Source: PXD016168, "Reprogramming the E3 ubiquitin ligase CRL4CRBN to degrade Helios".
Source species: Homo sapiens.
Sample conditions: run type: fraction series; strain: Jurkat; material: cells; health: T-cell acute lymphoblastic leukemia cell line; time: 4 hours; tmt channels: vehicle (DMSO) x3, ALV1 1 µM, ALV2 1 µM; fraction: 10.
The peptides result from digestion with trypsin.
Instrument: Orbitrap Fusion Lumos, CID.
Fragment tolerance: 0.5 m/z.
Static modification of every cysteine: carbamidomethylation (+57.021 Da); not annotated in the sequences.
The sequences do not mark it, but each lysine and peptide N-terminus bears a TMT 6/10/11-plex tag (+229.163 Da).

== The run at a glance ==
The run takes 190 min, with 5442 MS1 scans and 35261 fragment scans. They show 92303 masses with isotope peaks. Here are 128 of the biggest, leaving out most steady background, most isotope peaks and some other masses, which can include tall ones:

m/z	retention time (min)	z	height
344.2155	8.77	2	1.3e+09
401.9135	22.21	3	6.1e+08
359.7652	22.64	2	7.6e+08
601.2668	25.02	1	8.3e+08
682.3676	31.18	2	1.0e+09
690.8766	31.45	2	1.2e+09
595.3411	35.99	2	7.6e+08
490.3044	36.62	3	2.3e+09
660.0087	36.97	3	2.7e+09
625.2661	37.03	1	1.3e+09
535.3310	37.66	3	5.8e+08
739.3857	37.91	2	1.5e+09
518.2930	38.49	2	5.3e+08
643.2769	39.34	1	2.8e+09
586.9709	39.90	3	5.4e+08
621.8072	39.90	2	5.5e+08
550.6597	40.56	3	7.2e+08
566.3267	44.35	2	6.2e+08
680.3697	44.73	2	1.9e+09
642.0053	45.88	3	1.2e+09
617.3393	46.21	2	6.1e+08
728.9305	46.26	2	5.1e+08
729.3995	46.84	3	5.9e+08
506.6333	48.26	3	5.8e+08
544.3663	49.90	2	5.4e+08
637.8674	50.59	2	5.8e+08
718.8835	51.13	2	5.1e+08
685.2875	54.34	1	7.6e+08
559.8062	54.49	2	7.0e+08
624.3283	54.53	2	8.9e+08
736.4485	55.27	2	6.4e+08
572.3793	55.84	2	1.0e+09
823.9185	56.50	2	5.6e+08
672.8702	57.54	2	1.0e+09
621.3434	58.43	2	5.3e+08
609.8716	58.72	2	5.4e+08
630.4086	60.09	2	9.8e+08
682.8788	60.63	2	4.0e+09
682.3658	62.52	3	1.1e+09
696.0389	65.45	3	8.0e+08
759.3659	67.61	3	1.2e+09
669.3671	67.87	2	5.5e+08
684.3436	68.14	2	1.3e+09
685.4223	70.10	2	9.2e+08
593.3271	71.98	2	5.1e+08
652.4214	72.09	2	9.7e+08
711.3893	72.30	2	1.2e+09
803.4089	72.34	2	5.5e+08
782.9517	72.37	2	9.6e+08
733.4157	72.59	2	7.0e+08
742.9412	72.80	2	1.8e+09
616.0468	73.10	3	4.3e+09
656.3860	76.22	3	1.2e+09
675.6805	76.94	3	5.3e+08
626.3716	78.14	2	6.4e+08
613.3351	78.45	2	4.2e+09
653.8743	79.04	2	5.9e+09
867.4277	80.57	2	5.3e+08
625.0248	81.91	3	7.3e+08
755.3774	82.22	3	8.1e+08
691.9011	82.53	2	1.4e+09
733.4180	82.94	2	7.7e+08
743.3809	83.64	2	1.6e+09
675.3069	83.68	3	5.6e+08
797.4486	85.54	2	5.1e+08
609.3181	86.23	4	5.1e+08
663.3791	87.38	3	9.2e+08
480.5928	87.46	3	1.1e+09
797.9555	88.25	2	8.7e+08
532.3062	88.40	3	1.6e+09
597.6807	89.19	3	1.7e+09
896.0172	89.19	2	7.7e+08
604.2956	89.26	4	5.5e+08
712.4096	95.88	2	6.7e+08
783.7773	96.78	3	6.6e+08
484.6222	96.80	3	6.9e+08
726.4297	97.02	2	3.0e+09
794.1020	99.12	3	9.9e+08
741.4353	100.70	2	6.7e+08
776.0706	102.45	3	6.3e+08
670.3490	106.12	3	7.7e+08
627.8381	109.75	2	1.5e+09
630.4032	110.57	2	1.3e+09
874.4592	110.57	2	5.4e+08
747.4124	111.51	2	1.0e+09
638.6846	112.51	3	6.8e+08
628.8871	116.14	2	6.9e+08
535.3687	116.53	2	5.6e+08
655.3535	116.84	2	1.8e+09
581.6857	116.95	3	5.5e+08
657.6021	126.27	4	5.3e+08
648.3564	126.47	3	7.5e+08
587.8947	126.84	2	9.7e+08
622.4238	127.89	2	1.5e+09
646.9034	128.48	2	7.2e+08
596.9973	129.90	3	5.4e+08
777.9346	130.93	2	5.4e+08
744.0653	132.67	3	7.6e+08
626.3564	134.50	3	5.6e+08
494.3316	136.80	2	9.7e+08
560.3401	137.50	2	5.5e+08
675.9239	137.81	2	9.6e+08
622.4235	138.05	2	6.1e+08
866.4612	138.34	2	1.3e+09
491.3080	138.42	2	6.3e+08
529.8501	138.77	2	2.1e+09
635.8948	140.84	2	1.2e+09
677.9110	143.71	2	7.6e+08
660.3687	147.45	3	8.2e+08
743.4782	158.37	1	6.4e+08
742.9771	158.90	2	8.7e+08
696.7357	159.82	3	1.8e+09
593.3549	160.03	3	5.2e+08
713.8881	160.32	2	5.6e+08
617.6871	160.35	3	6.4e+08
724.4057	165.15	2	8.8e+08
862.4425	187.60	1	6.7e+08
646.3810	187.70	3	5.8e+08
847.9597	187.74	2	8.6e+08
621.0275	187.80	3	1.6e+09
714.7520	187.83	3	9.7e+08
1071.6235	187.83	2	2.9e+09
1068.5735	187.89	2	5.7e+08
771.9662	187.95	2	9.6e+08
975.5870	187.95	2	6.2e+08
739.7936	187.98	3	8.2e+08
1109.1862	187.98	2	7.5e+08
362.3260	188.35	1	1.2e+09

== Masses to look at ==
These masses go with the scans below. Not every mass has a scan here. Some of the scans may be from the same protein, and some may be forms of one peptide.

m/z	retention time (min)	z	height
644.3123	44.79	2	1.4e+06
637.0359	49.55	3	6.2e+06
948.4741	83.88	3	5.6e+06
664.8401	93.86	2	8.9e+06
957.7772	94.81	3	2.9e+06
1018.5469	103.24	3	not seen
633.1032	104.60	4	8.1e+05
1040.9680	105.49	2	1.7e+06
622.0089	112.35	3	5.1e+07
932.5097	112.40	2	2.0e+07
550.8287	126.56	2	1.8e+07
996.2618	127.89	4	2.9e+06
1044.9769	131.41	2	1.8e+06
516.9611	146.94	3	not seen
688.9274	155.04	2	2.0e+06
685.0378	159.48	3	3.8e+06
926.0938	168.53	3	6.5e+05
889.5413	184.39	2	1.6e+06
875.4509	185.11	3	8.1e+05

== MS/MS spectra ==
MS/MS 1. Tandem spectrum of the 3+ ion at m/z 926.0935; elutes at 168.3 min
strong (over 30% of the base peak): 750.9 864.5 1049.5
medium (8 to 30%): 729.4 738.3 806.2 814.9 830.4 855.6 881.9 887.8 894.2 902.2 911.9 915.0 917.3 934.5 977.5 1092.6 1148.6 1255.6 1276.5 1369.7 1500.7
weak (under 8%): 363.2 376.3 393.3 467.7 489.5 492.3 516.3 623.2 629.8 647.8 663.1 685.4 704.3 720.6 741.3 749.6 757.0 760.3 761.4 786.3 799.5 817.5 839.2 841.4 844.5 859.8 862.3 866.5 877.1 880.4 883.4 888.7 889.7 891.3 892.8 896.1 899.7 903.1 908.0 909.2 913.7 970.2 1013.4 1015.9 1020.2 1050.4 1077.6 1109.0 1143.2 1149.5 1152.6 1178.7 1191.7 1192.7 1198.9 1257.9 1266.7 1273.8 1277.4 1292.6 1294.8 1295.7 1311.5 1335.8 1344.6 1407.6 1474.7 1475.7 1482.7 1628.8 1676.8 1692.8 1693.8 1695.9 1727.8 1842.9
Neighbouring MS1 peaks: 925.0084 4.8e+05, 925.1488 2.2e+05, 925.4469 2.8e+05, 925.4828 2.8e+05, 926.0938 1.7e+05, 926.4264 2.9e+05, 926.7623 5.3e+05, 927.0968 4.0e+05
Plausible peptides:
1. AGEELTFDYNMQVDPVDMESTR: almost certain
Annotation: y3 (363.2) | y8(2+) (467.7) | y4 (492.3) | y5 (623.2) | y12(2+) (704.3) | b5 (729.4) | y6 (738.3) | b11(2+) (750.9) | y13(2+) (761.4) | b12(2+) (814.9) | b6 (830.4) | b13-H2O(2+) (855.6) | b13(2+) (864.5) | y8 (934.5) | b7 (977.5) | y9 (1049.5) | y9 M+1 (1050.4) | b17(2+) (1077.6) | b8 (1092.6) | y10 (1148.6) | y10 M+1 (1149.5) | b9 (1255.6) | y11 (1276.5) | y11 M+1 (1277.4) | b10 (1369.7) | y12 (1407.6) | b11-H2O (1482.7) | b11 (1500.7) | b12 (1628.8) | b13 (1727.8) | b14 (1842.9)

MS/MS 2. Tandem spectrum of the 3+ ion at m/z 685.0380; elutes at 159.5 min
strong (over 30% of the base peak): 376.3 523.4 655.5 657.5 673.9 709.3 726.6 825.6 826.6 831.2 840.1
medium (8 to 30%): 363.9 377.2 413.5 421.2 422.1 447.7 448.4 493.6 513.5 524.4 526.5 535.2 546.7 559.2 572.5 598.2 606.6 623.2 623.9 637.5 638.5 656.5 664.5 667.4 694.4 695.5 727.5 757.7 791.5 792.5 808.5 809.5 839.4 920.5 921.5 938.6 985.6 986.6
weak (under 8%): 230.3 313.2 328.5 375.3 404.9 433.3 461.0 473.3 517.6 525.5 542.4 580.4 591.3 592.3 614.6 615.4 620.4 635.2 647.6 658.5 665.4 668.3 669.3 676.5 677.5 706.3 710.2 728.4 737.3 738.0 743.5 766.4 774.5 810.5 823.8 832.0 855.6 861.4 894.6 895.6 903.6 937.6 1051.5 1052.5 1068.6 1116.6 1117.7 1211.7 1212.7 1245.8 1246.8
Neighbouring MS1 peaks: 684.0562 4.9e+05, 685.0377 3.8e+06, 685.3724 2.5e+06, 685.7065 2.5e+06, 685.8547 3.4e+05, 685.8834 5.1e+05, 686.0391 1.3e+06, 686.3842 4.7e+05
Plausible peptides:
1. IQAIAVCMENGNFK: almost certain
Annotation: b5(2+) (363.9) | y1 (376.3) | y1 M+1 (377.2) | b6(2+) (413.5) | b7(2+) (493.6) | y2 (523.4) | y7(2+) (535.2) | b3 (542.4) | b8(2+) (559.2) | y3-NH3 (620.4) | b9(2+) (623.2) | y3 (637.5) | b4 (655.5) | y9(2+) (664.5) | y4 (694.4) | y4 M+1 (695.5) | b11(2+) (709.3) | b5 (726.6) | y5 (808.5) | y5 M+1 (809.5) | b6 (825.6) | b13(2+) (839.4) | y6-NH3 (920.5) | y6-NH3 M+1 (921.5) | y6 (937.6) | b7 (985.6) | y7-NH3 (1051.5) | y7 (1068.6) | b8 (1116.6) | b9 (1245.8)

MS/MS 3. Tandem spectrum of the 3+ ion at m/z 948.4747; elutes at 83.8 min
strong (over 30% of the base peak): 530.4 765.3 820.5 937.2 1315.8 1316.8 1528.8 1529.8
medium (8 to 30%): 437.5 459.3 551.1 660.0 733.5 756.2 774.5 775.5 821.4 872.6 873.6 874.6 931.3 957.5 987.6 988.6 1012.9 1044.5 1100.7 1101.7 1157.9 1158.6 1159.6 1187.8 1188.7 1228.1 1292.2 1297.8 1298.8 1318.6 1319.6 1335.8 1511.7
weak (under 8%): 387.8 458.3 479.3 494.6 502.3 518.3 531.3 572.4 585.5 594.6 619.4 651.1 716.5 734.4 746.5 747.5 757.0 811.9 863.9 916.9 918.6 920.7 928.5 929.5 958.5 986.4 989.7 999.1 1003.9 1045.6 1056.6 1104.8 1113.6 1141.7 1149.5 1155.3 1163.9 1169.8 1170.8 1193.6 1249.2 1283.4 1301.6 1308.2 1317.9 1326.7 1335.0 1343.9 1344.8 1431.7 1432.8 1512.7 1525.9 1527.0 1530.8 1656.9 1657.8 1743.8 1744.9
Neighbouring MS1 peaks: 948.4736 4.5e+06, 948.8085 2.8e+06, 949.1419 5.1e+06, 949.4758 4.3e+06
Plausible peptides:
1. TQAPFVNLSQPLCNSHSNTQQSR: almost certain
Annotation: b6(2+) (437.5) | b2 (459.3) | y8(2+) (479.3) | a3 (502.3) | y4 (518.3) | b3 (530.4) | b3 M+1 (531.3) | b8(2+) (551.1) | y5 (619.4) | y11(2+) (660.0) | y6 (733.5) | y6 M+1 (734.4) | a5 (746.5) | y13(2+) (765.3) | b5 (774.5) | b5 M+1 (775.5) | y7 (820.5) | y7 M+1 (821.4) | y15(2+) (872.6) | b6 (873.6) | b6 M+1 (874.6) | y8 (957.5) | y8 M+1 (958.5) | b7 (987.6) | b7 M+1 (988.6) | b16(2+) (1012.9) | y9 (1044.5) | y9 M+1 (1045.6) | b8 (1100.7) | b8 M+1 (1101.7) | y20(2+) (1157.9) | y10 (1158.6) | y10 M+1 (1159.6) | b9-H2O (1169.8) | b9-NH3 (1170.8) | b9 (1187.8) | b9 M+1 (1188.7) | b10-H2O (1297.8) | y11-NH3 (1301.6) | b10 (1315.8) | b10 M+1 (1316.8) | y11 (1318.6) | y11 M+1 (1319.6) | y12 (1431.7) | y12 M+1 (1432.8) | y13-NH3 (1511.7) | y13-NH3 M+1 (1512.7) | b12 (1525.9) | b12 M+1 (1527.0) | y13 (1528.8) | y13 M+1 (1529.8) | y14 (1656.9) | y15 (1743.8) | y15 M+1 (1744.9)

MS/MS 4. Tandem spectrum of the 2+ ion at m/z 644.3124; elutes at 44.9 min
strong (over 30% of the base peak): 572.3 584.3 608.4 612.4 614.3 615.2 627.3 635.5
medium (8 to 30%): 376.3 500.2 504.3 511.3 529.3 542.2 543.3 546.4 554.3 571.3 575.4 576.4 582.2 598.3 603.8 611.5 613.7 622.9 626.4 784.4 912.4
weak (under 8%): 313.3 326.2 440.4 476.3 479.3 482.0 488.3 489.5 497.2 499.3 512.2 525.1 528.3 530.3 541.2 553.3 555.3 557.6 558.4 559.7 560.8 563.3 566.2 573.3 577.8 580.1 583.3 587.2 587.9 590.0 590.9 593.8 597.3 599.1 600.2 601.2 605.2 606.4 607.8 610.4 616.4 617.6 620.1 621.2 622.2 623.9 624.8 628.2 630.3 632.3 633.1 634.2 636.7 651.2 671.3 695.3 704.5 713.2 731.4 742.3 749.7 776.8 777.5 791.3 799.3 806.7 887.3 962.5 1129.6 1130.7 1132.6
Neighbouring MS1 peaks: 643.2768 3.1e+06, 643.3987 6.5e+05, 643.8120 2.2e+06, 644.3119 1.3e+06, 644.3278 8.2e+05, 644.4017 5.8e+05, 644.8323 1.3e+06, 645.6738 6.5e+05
Plausible peptides:
1. EESSHYIGH: highly likely
Annotation: y3 (326.2) | b2 (488.3) | b3 (575.4) | y5 (626.4) | prec-H2O(2+) (635.5) | y6-H2O (695.3) | y6 (713.2) | b5 (799.3) | b6 (962.5)

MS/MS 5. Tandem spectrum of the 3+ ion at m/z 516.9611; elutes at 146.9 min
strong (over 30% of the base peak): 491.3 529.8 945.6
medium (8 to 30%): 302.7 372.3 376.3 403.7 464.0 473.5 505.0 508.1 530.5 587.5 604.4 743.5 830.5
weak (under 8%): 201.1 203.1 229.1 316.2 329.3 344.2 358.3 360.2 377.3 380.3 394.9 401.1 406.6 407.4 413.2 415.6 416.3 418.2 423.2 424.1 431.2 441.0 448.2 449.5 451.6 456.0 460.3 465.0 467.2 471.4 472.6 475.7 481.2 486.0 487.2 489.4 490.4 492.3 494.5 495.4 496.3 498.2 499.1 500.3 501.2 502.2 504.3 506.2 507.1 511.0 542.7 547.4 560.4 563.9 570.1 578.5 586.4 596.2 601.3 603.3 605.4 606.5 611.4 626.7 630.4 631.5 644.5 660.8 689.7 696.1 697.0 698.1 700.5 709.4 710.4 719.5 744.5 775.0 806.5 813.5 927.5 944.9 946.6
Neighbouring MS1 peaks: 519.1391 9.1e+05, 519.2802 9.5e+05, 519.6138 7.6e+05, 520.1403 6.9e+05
Plausible peptides:
1. VWDLSDIDK: almost certain
Annotation: y3(2+) (302.7) | b1 (329.3) | y4(2+) (360.2) | b4(2+) (372.3) | y1 (376.3) | y1 M+1 (377.3) | y5(2+) (403.7) | b6(2+) (473.5) | y2 (491.3) | y2 M+1 (492.3) | b7(2+) (529.8) | b8(2+) (587.5) | y3 (604.4) | y3 M+1 (605.4) | b3 (630.4) | b3 M+1 (631.5) | y4 (719.5) | b4 (743.5) | b4 M+1 (744.5) | b5 (830.5) | b6 (945.6) | b6 M+1 (946.6)

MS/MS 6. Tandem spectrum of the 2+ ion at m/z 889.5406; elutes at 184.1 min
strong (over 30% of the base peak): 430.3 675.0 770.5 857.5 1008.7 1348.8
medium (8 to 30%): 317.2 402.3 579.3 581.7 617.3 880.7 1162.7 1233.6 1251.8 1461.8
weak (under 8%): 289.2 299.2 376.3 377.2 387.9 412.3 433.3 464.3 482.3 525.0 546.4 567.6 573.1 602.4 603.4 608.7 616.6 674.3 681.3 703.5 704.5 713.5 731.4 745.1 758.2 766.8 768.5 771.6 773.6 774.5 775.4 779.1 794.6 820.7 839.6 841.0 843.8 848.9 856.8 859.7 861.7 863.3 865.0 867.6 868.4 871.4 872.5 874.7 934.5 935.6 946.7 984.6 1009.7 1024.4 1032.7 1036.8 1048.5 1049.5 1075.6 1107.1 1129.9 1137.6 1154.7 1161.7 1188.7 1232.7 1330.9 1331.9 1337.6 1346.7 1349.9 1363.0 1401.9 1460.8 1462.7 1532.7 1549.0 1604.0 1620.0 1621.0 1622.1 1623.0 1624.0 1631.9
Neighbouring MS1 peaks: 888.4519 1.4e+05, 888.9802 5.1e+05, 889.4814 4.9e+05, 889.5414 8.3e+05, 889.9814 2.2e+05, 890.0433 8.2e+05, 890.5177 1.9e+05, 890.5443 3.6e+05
Plausible peptides:
1. SIPPGLVN(deam)GLALQLR: almost certain
Annotation: a1 (289.2) | b1 (317.2) | a2 (402.3) | b2-H2O (412.3) | b2 (430.3) | y13(2+) (675.0) | y6 (713.5) | y7 (770.5) | y7 M+1 (771.6) | b6 (794.6) | prec-H2O(2+) (880.7) | y9 (984.6) | b8 (1008.7) | b8 M+1 (1009.7) | y11 (1154.7) | b10-NH3 (1161.7) | b11-NH3 (1232.7) | y12 (1251.8) | y13 (1348.8) | y13 M+1 (1349.9) | b12 (1363.0) | y14 (1461.8) | y14 M+1 (1462.7) | b14 (1604.0)

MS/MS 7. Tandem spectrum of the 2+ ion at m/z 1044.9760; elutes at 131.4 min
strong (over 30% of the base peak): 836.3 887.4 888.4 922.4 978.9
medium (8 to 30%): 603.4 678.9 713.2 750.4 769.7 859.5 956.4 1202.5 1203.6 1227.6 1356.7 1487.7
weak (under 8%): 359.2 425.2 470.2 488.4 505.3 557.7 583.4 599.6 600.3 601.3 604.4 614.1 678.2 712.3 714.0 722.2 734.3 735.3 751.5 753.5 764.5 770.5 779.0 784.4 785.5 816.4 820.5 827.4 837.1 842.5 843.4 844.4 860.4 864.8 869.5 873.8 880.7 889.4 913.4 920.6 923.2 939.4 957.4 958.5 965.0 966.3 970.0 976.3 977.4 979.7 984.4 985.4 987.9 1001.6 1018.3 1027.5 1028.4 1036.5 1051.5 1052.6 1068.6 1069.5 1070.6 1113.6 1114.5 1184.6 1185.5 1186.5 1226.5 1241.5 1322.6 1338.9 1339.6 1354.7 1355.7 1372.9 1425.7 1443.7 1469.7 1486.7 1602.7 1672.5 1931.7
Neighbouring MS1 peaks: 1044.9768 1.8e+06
Plausible peptides:
1. EEDFHPELESLDGDLD: almost certain
Annotation: b2-H2O (470.2) | b2 (488.4) | b3 (603.4) | b3 M+1 (604.4) | y7 (734.3) | b4 (750.4) | b4 M+1 (751.5) | b11-H2O(2+) (769.7) | b12(2+) (836.3) | a5 (859.5) | b5 (887.4) | b14(2+) (922.4) | a6 (956.4) | b15(2+) (978.9) | b7 (1113.6) | b7 M+1 (1114.5) | y11-H2O (1184.6) | y11 (1202.5) | b8 (1226.5) | b9 (1355.7) | y13 (1486.7)

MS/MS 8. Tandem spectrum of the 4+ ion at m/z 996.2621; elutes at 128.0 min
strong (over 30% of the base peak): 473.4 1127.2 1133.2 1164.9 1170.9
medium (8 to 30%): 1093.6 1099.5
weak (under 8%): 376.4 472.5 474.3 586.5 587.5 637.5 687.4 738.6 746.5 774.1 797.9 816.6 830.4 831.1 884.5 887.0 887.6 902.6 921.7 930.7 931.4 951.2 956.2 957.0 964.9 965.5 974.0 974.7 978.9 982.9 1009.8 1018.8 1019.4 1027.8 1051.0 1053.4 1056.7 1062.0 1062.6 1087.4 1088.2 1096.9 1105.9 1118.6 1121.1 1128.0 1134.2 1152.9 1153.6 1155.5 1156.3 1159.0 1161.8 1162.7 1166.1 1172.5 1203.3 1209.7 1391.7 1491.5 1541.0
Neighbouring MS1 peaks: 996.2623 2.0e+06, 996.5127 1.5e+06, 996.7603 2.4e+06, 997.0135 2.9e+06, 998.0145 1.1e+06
Plausible peptides:
1. DHSSSIGCLSSDAIISSPENTHAANSIVSQTIPK: almost certain
Annotation: y1 (376.4) | y2 (473.4) | y2 M+1 (474.3) | y3 (586.5) | y3 M+1 (587.5) | y4 (687.4) | b12(2+) (738.6) | b13(2+) (774.1) | b15(2+) (887.0) | y6 (902.6) | b16(2+) (930.7) | b17(2+) (974.0) | y17(2+) (1018.8) | b30-H2O(3+) or b30-NH3(3+) (1093.6) | b30(3+) (1099.5) | y19(2+) (1105.9) | b31-H2O(3+) (1127.2) | b31(3+) (1133.2) | b32(3+) (1170.9) | b27(2+) (1491.5) | b28(2+) (1541.0)

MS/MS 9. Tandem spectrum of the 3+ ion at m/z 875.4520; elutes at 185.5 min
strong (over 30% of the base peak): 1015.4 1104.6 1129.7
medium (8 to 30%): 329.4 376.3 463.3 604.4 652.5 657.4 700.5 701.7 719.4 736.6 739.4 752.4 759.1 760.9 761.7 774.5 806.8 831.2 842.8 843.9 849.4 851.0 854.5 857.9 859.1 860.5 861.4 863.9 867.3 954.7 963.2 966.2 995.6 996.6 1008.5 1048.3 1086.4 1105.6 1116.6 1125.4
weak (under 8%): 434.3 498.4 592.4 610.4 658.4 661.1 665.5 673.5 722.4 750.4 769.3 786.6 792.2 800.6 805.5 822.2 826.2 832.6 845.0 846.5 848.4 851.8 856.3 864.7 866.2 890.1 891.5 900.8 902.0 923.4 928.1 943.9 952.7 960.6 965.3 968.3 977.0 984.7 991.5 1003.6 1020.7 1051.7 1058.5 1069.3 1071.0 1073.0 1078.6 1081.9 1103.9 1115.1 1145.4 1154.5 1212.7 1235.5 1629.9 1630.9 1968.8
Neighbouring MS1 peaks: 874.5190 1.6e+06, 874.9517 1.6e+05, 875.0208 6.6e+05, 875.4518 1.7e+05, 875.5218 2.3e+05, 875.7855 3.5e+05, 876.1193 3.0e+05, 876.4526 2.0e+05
Plausible peptides:
1. VEELCPFPLDSLQQEM(ox)SK: almost certain
Annotation: b1 (329.4) | y1 (376.3) | y5(2+) (434.3) | y2 (463.3) | y6(2+) (498.4) | y3-H2O (592.4) | y3 (610.4) | b4 (700.5) | y4-NH3 (722.4) | y4 (739.4) | b11(2+) (759.1) | y11(2+) (760.9) | b5 (860.5) | b5 M+1 (861.4) | y14(2+) (963.2) | y6 (995.6) | y6 M+1 (996.6) | b15(2+) (1008.5) | b7 (1104.6) | b7 M+1 (1105.6) | b17(2+) (1125.4) | b12 (1629.9) | b12 M+1 (1630.9)

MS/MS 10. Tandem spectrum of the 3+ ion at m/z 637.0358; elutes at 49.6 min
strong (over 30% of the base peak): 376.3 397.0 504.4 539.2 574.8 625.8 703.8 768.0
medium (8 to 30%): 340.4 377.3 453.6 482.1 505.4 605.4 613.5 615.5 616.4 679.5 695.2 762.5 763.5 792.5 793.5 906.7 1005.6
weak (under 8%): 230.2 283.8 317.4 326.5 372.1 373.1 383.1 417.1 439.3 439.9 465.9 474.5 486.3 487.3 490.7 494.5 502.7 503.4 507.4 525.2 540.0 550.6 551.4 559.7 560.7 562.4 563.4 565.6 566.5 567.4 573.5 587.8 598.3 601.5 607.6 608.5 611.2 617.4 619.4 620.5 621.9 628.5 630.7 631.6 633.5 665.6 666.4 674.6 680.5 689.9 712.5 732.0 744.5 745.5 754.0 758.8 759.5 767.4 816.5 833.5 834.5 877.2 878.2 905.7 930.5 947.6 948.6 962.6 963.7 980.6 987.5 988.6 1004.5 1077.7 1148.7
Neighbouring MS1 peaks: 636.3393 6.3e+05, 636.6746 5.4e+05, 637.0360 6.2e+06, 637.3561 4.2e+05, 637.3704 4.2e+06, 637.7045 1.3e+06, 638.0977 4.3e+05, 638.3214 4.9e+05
Plausible peptides:
1. HQAILLGNAEEQK: almost certain
Annotation: b4(2+) (340.4) | y1 (376.3) | y1 M+1 (377.3) | b5(2+) (397.0) | b6(2+) (453.6) | b7(2+) (482.1) | y2-NH3 (487.3) | y2 (504.4) | y2 M+1 (505.4) | b8(2+) (539.2) | b9(2+) (574.8) | y3-H2O (615.5) | y3 (633.5) | b4 (679.5) | b11(2+) (703.8) | y4-H2O (744.5) | y4 (762.5) | y4 M+1 (763.5) | b5 (792.5) | y5 (833.5) | b6 (905.7) | y6 (947.6) | b7 (962.6) | y7 (1004.5)

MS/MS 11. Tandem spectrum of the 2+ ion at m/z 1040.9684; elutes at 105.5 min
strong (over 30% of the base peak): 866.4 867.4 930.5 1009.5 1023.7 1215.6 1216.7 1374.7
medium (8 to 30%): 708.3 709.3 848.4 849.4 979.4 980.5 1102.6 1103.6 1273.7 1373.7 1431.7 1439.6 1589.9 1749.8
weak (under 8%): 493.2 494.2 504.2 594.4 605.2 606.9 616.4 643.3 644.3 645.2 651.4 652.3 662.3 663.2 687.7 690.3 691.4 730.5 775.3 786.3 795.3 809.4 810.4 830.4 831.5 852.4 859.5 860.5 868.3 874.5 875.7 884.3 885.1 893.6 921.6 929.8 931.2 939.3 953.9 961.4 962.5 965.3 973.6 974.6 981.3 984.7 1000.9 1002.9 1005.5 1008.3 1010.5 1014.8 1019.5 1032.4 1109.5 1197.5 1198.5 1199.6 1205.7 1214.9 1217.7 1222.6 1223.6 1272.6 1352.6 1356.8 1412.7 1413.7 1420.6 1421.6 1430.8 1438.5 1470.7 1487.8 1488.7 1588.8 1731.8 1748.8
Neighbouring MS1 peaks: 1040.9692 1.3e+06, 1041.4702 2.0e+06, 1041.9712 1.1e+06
Plausible peptides:
1. GPCVSENEIGTGGTCQW: almost certain
Annotation: y3 (493.2) | b4 (643.3) | y5 (651.4) | y6-H2O (690.3) | y6 (708.3) | b5 (730.5) | y7 (809.4) | a6 (831.5) | y8-H2O (848.4) | y8-H2O M+1 (849.4) | b6 (859.5) | b6 M+1 (860.5) | y8 (866.4) | y8 M+1 (867.4) | y9-H2O (961.4) | y9-NH3 (962.5) | b7 (973.6) | b7 M+1 (974.6) | y9 (979.4) | b8 (1102.6) | b9-NH3 (1198.5) | b9-NH3 M+1 (1199.6) | b9 (1215.6) | y11 (1222.6) | b10 (1272.6) | b11 (1373.7) | b12-H2O (1412.7) | y13-H2O (1420.6) | b12 (1430.8) | y13 (1438.5) | b13-NH3 (1470.7) | b13 (1487.8) | b14 (1588.8) | b15-NH3 (1731.8) | b15 (1748.8)

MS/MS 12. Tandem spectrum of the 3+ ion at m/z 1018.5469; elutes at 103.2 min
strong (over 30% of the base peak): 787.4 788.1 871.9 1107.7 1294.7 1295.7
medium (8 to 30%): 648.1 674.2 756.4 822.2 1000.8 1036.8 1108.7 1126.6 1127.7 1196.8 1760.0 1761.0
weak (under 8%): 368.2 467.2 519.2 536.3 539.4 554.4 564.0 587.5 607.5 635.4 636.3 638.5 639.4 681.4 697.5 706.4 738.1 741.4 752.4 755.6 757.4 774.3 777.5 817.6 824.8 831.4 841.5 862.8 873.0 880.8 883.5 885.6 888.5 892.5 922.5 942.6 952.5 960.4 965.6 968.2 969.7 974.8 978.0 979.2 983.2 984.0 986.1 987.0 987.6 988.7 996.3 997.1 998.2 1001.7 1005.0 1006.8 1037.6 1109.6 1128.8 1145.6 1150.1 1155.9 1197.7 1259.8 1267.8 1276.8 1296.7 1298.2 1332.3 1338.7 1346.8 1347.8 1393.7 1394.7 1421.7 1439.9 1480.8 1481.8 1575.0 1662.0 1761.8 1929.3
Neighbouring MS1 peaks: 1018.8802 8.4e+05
Plausible peptides:
1. TQQPAPLAAPAAQVSVPAPSGEPQASTPR: almost certain
Annotation: y11(2+) (564.0) | b3 (587.5) | y13(2+) (648.1) | b12(2+) (674.2) | y14(2+) (697.5) | b5 (755.6) | y7 (756.4) | y7 M+1 (757.4) | b14(2+) (787.4) | b15-H2O(2+) (822.2) | b16-H2O(2+) (871.9) | b7 (965.6) | y21-H2O(2+) (1000.8) | b8 or y22-NH3(2+) (1036.8) | b9 (1107.7) | b9 M+1 (1108.7) | y11 (1126.6) | y11 M+1 (1127.7) | y13 (1294.7) | y13 M+1 (1295.7) | b12 (1346.8) | b12 M+1 (1347.8) | y14 (1393.7) | y14 M+1 (1394.7) | y15 (1480.8) | y15 M+1 (1481.8) | b16 (1760.0) | y18-H2O (1761.0) | y18-H2O M+1 (1761.8)

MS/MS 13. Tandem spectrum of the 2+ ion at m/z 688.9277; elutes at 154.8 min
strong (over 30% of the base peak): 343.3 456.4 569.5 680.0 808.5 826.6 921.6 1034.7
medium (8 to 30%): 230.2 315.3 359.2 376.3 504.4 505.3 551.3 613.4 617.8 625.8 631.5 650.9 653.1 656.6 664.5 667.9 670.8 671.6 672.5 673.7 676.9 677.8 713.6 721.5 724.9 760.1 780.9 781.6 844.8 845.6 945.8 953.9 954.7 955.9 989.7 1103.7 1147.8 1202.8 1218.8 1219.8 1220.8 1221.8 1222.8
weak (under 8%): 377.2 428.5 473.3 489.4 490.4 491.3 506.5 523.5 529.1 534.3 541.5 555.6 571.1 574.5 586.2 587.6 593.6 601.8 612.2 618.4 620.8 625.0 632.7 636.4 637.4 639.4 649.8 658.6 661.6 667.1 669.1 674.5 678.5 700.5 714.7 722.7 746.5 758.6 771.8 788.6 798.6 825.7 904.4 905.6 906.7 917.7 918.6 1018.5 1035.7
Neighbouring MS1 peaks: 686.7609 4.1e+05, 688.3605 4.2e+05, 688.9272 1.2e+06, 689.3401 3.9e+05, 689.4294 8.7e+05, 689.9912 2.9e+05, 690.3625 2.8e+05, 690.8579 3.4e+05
Plausible peptides:
1. ILLSGIYNVR: almost certain
Annotation: a1 (315.3) | b1 (343.3) | a2 (428.5) | b2 (456.4) | y4-NH3 (534.3) | a3 (541.5) | y4 (551.3) | b3 (569.5) | b4 (656.6) | y5 (664.5) | prec-H2O(2+) (680.0) | b5 (713.6) | b5 M+1 (714.7) | y6 (721.5) | a6 (798.6) | y7 (808.5) | b6 (826.6) | y8 (921.6) | b7 (989.7) | y9 (1034.7) | y9 M+1 (1035.7) | b8 (1103.7) | b9 (1202.8)

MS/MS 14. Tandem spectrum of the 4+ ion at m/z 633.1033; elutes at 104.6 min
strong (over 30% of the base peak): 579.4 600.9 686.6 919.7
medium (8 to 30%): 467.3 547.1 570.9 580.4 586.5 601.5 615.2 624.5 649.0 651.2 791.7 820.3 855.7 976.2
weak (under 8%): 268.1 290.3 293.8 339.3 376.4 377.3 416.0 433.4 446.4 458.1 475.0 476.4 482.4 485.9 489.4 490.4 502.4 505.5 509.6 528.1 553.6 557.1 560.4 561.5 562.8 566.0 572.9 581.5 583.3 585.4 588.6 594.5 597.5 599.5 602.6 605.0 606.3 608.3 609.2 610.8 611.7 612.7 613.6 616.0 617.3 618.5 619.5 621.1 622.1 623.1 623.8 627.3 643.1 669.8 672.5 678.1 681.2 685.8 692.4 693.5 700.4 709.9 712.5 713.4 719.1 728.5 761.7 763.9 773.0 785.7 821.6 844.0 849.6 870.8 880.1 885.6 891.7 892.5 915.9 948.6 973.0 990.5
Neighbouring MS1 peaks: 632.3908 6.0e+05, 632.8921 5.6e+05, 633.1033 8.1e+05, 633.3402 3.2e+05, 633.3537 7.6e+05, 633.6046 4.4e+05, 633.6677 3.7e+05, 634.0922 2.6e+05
Plausible peptides:
1. RAPTCSLDGALPLGAQIPAVHR: almost certain
Annotation: y14(3+) (467.3) | y4 (482.4) | y5 (579.4) | y5 M+1 (580.4) | b11(2+) (686.6) | y6 (692.4) | y6 M+1 (693.5) | b13(2+) (791.7) | b14(2+) or y7 (820.3) | b15(2+) (855.7) | b16(2+) (919.7) | y9 (948.6) | b17(2+) (976.2)

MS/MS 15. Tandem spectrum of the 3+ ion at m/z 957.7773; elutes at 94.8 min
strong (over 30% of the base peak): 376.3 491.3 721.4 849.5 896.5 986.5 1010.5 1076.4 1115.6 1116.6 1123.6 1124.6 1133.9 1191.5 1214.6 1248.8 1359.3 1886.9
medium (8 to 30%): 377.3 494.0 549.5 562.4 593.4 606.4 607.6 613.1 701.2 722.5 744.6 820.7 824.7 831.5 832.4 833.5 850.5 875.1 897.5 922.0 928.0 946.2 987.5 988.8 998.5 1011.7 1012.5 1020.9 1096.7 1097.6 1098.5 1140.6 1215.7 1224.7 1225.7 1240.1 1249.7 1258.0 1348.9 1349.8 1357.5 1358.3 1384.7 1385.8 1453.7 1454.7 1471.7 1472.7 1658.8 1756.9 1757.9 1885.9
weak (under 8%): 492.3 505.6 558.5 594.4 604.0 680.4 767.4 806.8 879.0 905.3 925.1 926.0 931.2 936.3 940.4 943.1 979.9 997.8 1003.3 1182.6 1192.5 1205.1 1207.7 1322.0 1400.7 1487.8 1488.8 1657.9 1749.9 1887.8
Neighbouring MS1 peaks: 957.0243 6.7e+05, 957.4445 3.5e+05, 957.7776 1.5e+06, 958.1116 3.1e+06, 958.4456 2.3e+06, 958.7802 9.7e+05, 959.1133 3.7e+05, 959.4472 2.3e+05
Plausible peptides:
1. FSESSEGGITCSWVEHQDDDK: almost certain
Annotation: y1 (376.3) | y2 (491.3) | y2 M+1 (492.3) | y6(2+) (494.0) | y7(2+) (558.5) | b9(2+) (562.4) | b3 (593.4) | b3 M+1 (594.4) | b10-H2O(2+) (604.0) | y3 (606.4) | b10(2+) (613.1) | b4 (680.4) | y9(2+) (701.2) | y4 (721.4) | y4 M+1 (722.5) | y10(2+) (744.6) | b5 (767.4) | y11(2+) (824.7) | y5-H2O (831.5) | y5-NH3 or y20(3+) (832.4) | y5 (849.5) | y5 M+1 (850.5) | y12(2+) (875.1) | b14(2+) (879.0) | b6 (896.5) | b6 M+1 (897.5) | y6 (986.5) | y6 M+1 (987.5) | y15(2+) (988.8) | b8 (1010.5) | b8 M+1 (1011.7) | b17(2+) (1076.4) | y17(2+) (1096.7) | y7-H2O (1097.6) | y7 (1115.6) | y7 M+1 (1116.6) | b9 (1123.6) | b9 M+1 (1124.6) | b18(2+) (1133.9) | b19(2+) (1191.5) | y8 (1214.6) | y8 M+1 (1215.7) | b10 (1224.7) | b10 M+1 (1225.7) | b20(2+) (1248.8) | b11 (1384.7) | b11 M+1 (1385.8) | y9 (1400.7) | b12-H2O (1453.7) | b12 (1471.7) | y10 (1487.8) | y10 M+1 (1488.8) | b13 (1657.9) | b14 (1756.9) | b15 (1885.9)

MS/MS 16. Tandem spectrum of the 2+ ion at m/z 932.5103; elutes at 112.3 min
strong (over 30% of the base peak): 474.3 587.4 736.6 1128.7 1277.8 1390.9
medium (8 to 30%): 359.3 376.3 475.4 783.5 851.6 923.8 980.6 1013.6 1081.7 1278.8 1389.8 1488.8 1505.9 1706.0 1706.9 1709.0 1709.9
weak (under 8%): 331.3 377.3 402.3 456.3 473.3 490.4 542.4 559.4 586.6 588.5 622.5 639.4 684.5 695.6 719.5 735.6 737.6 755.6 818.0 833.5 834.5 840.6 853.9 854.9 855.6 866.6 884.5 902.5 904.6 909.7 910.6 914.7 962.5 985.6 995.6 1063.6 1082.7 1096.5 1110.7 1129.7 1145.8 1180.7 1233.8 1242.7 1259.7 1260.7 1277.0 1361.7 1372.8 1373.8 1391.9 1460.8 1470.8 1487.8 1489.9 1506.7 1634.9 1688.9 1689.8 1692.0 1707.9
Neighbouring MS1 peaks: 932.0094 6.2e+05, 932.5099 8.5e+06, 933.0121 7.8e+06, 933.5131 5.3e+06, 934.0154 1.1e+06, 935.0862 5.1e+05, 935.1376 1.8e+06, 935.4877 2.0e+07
Plausible peptides:
1. EDLPVTEDNFVK: almost certain
Annotation: a1 (331.3) | b1 (359.3) | y1 (376.3) | y1 M+1 (377.3) | b2 (474.3) | a3 (559.4) | b3 (587.4) | b3 M+1 (588.5) | y3 (622.5) | b4 (684.5) | y4-NH3 (719.5) | y4 (736.6) | y4 M+1 (737.6) | a5 (755.6) | b5 (783.5) | y5 (851.6) | b6-H2O (866.6) | b6 (884.5) | prec-H2O(2+) (923.8) | y6 (980.6) | b7-H2O (995.6) | b7 (1013.6) | y7 (1081.7) | y7 M+1 (1082.7) | b8-H2O (1110.7) | b8 (1128.7) | b8 M+1 (1129.7) | y8 (1180.7) | b9 (1242.7) | y9-H2O (1259.7) | y9 (1277.8) | y9 M+1 (1278.8) | a10 (1361.7) | b10 (1389.8) | y10 (1390.9) | y10 M+1 (1391.9) | b11-H2O (1470.8) | b11 (1488.8) | b11 M+1 (1489.9) | y11 (1505.9) | y11 M+1 (1506.7)

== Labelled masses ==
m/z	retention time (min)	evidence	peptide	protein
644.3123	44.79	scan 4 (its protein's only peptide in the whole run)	EESSHYIGH	G2E3 (rests on one peptide)
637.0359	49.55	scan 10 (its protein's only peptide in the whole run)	HQAILLGNAEEQK	ASPM (rests on one peptide)
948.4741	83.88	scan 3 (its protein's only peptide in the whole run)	TQAPFVNLSQPLCNSHSNTQQSR	SPICE1 (rests on one peptide)
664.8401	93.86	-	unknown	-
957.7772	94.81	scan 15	FSESSEGGITCSWVEHQDDDK	STAT2
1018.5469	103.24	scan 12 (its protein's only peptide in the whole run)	TQQPAPLAAPAAQVSVPAPSGEPQASTPR	RUSC2 (rests on one peptide)
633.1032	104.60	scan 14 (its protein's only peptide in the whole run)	RAPTCSLDGALPLGAQIPAVHR	FHOD1 (rests on one peptide)
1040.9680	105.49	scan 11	GPCVSENEIGTGGTCQW	SEC23A
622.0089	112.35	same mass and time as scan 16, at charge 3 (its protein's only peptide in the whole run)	EDLPVTEDNFVK	CRYZL1 (rests on one peptide)
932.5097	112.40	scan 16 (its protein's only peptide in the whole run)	EDLPVTEDNFVK	CRYZL1 (rests on one peptide)
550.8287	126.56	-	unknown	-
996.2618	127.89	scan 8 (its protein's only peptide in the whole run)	DHSSSIGCLSSDAIISSPENTHAANSIVSQTIPK	CCDC91 (rests on one peptide)
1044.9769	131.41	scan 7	EEDFHPELESLDGDLD	GIT1
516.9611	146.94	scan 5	VWDLSDIDK	EPS15L1
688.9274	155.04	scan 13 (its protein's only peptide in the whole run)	ILLSGIYNVR	PHLPP2 (rests on one peptide)
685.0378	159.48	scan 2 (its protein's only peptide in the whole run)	IQAIAVCMENGNFK	TERF1 (rests on one peptide)
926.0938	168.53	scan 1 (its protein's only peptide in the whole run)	AGEELTFDYNMQVDPVDMESTR	SUV39H1 (rests on one peptide)
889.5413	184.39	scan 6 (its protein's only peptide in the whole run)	SIPPGLVN(deam)GLALQLR	BID (rests on one peptide)
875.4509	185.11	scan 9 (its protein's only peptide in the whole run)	VEELCPFPLDSLQQEM(ox)SK	DHTKD1 (rests on one peptide)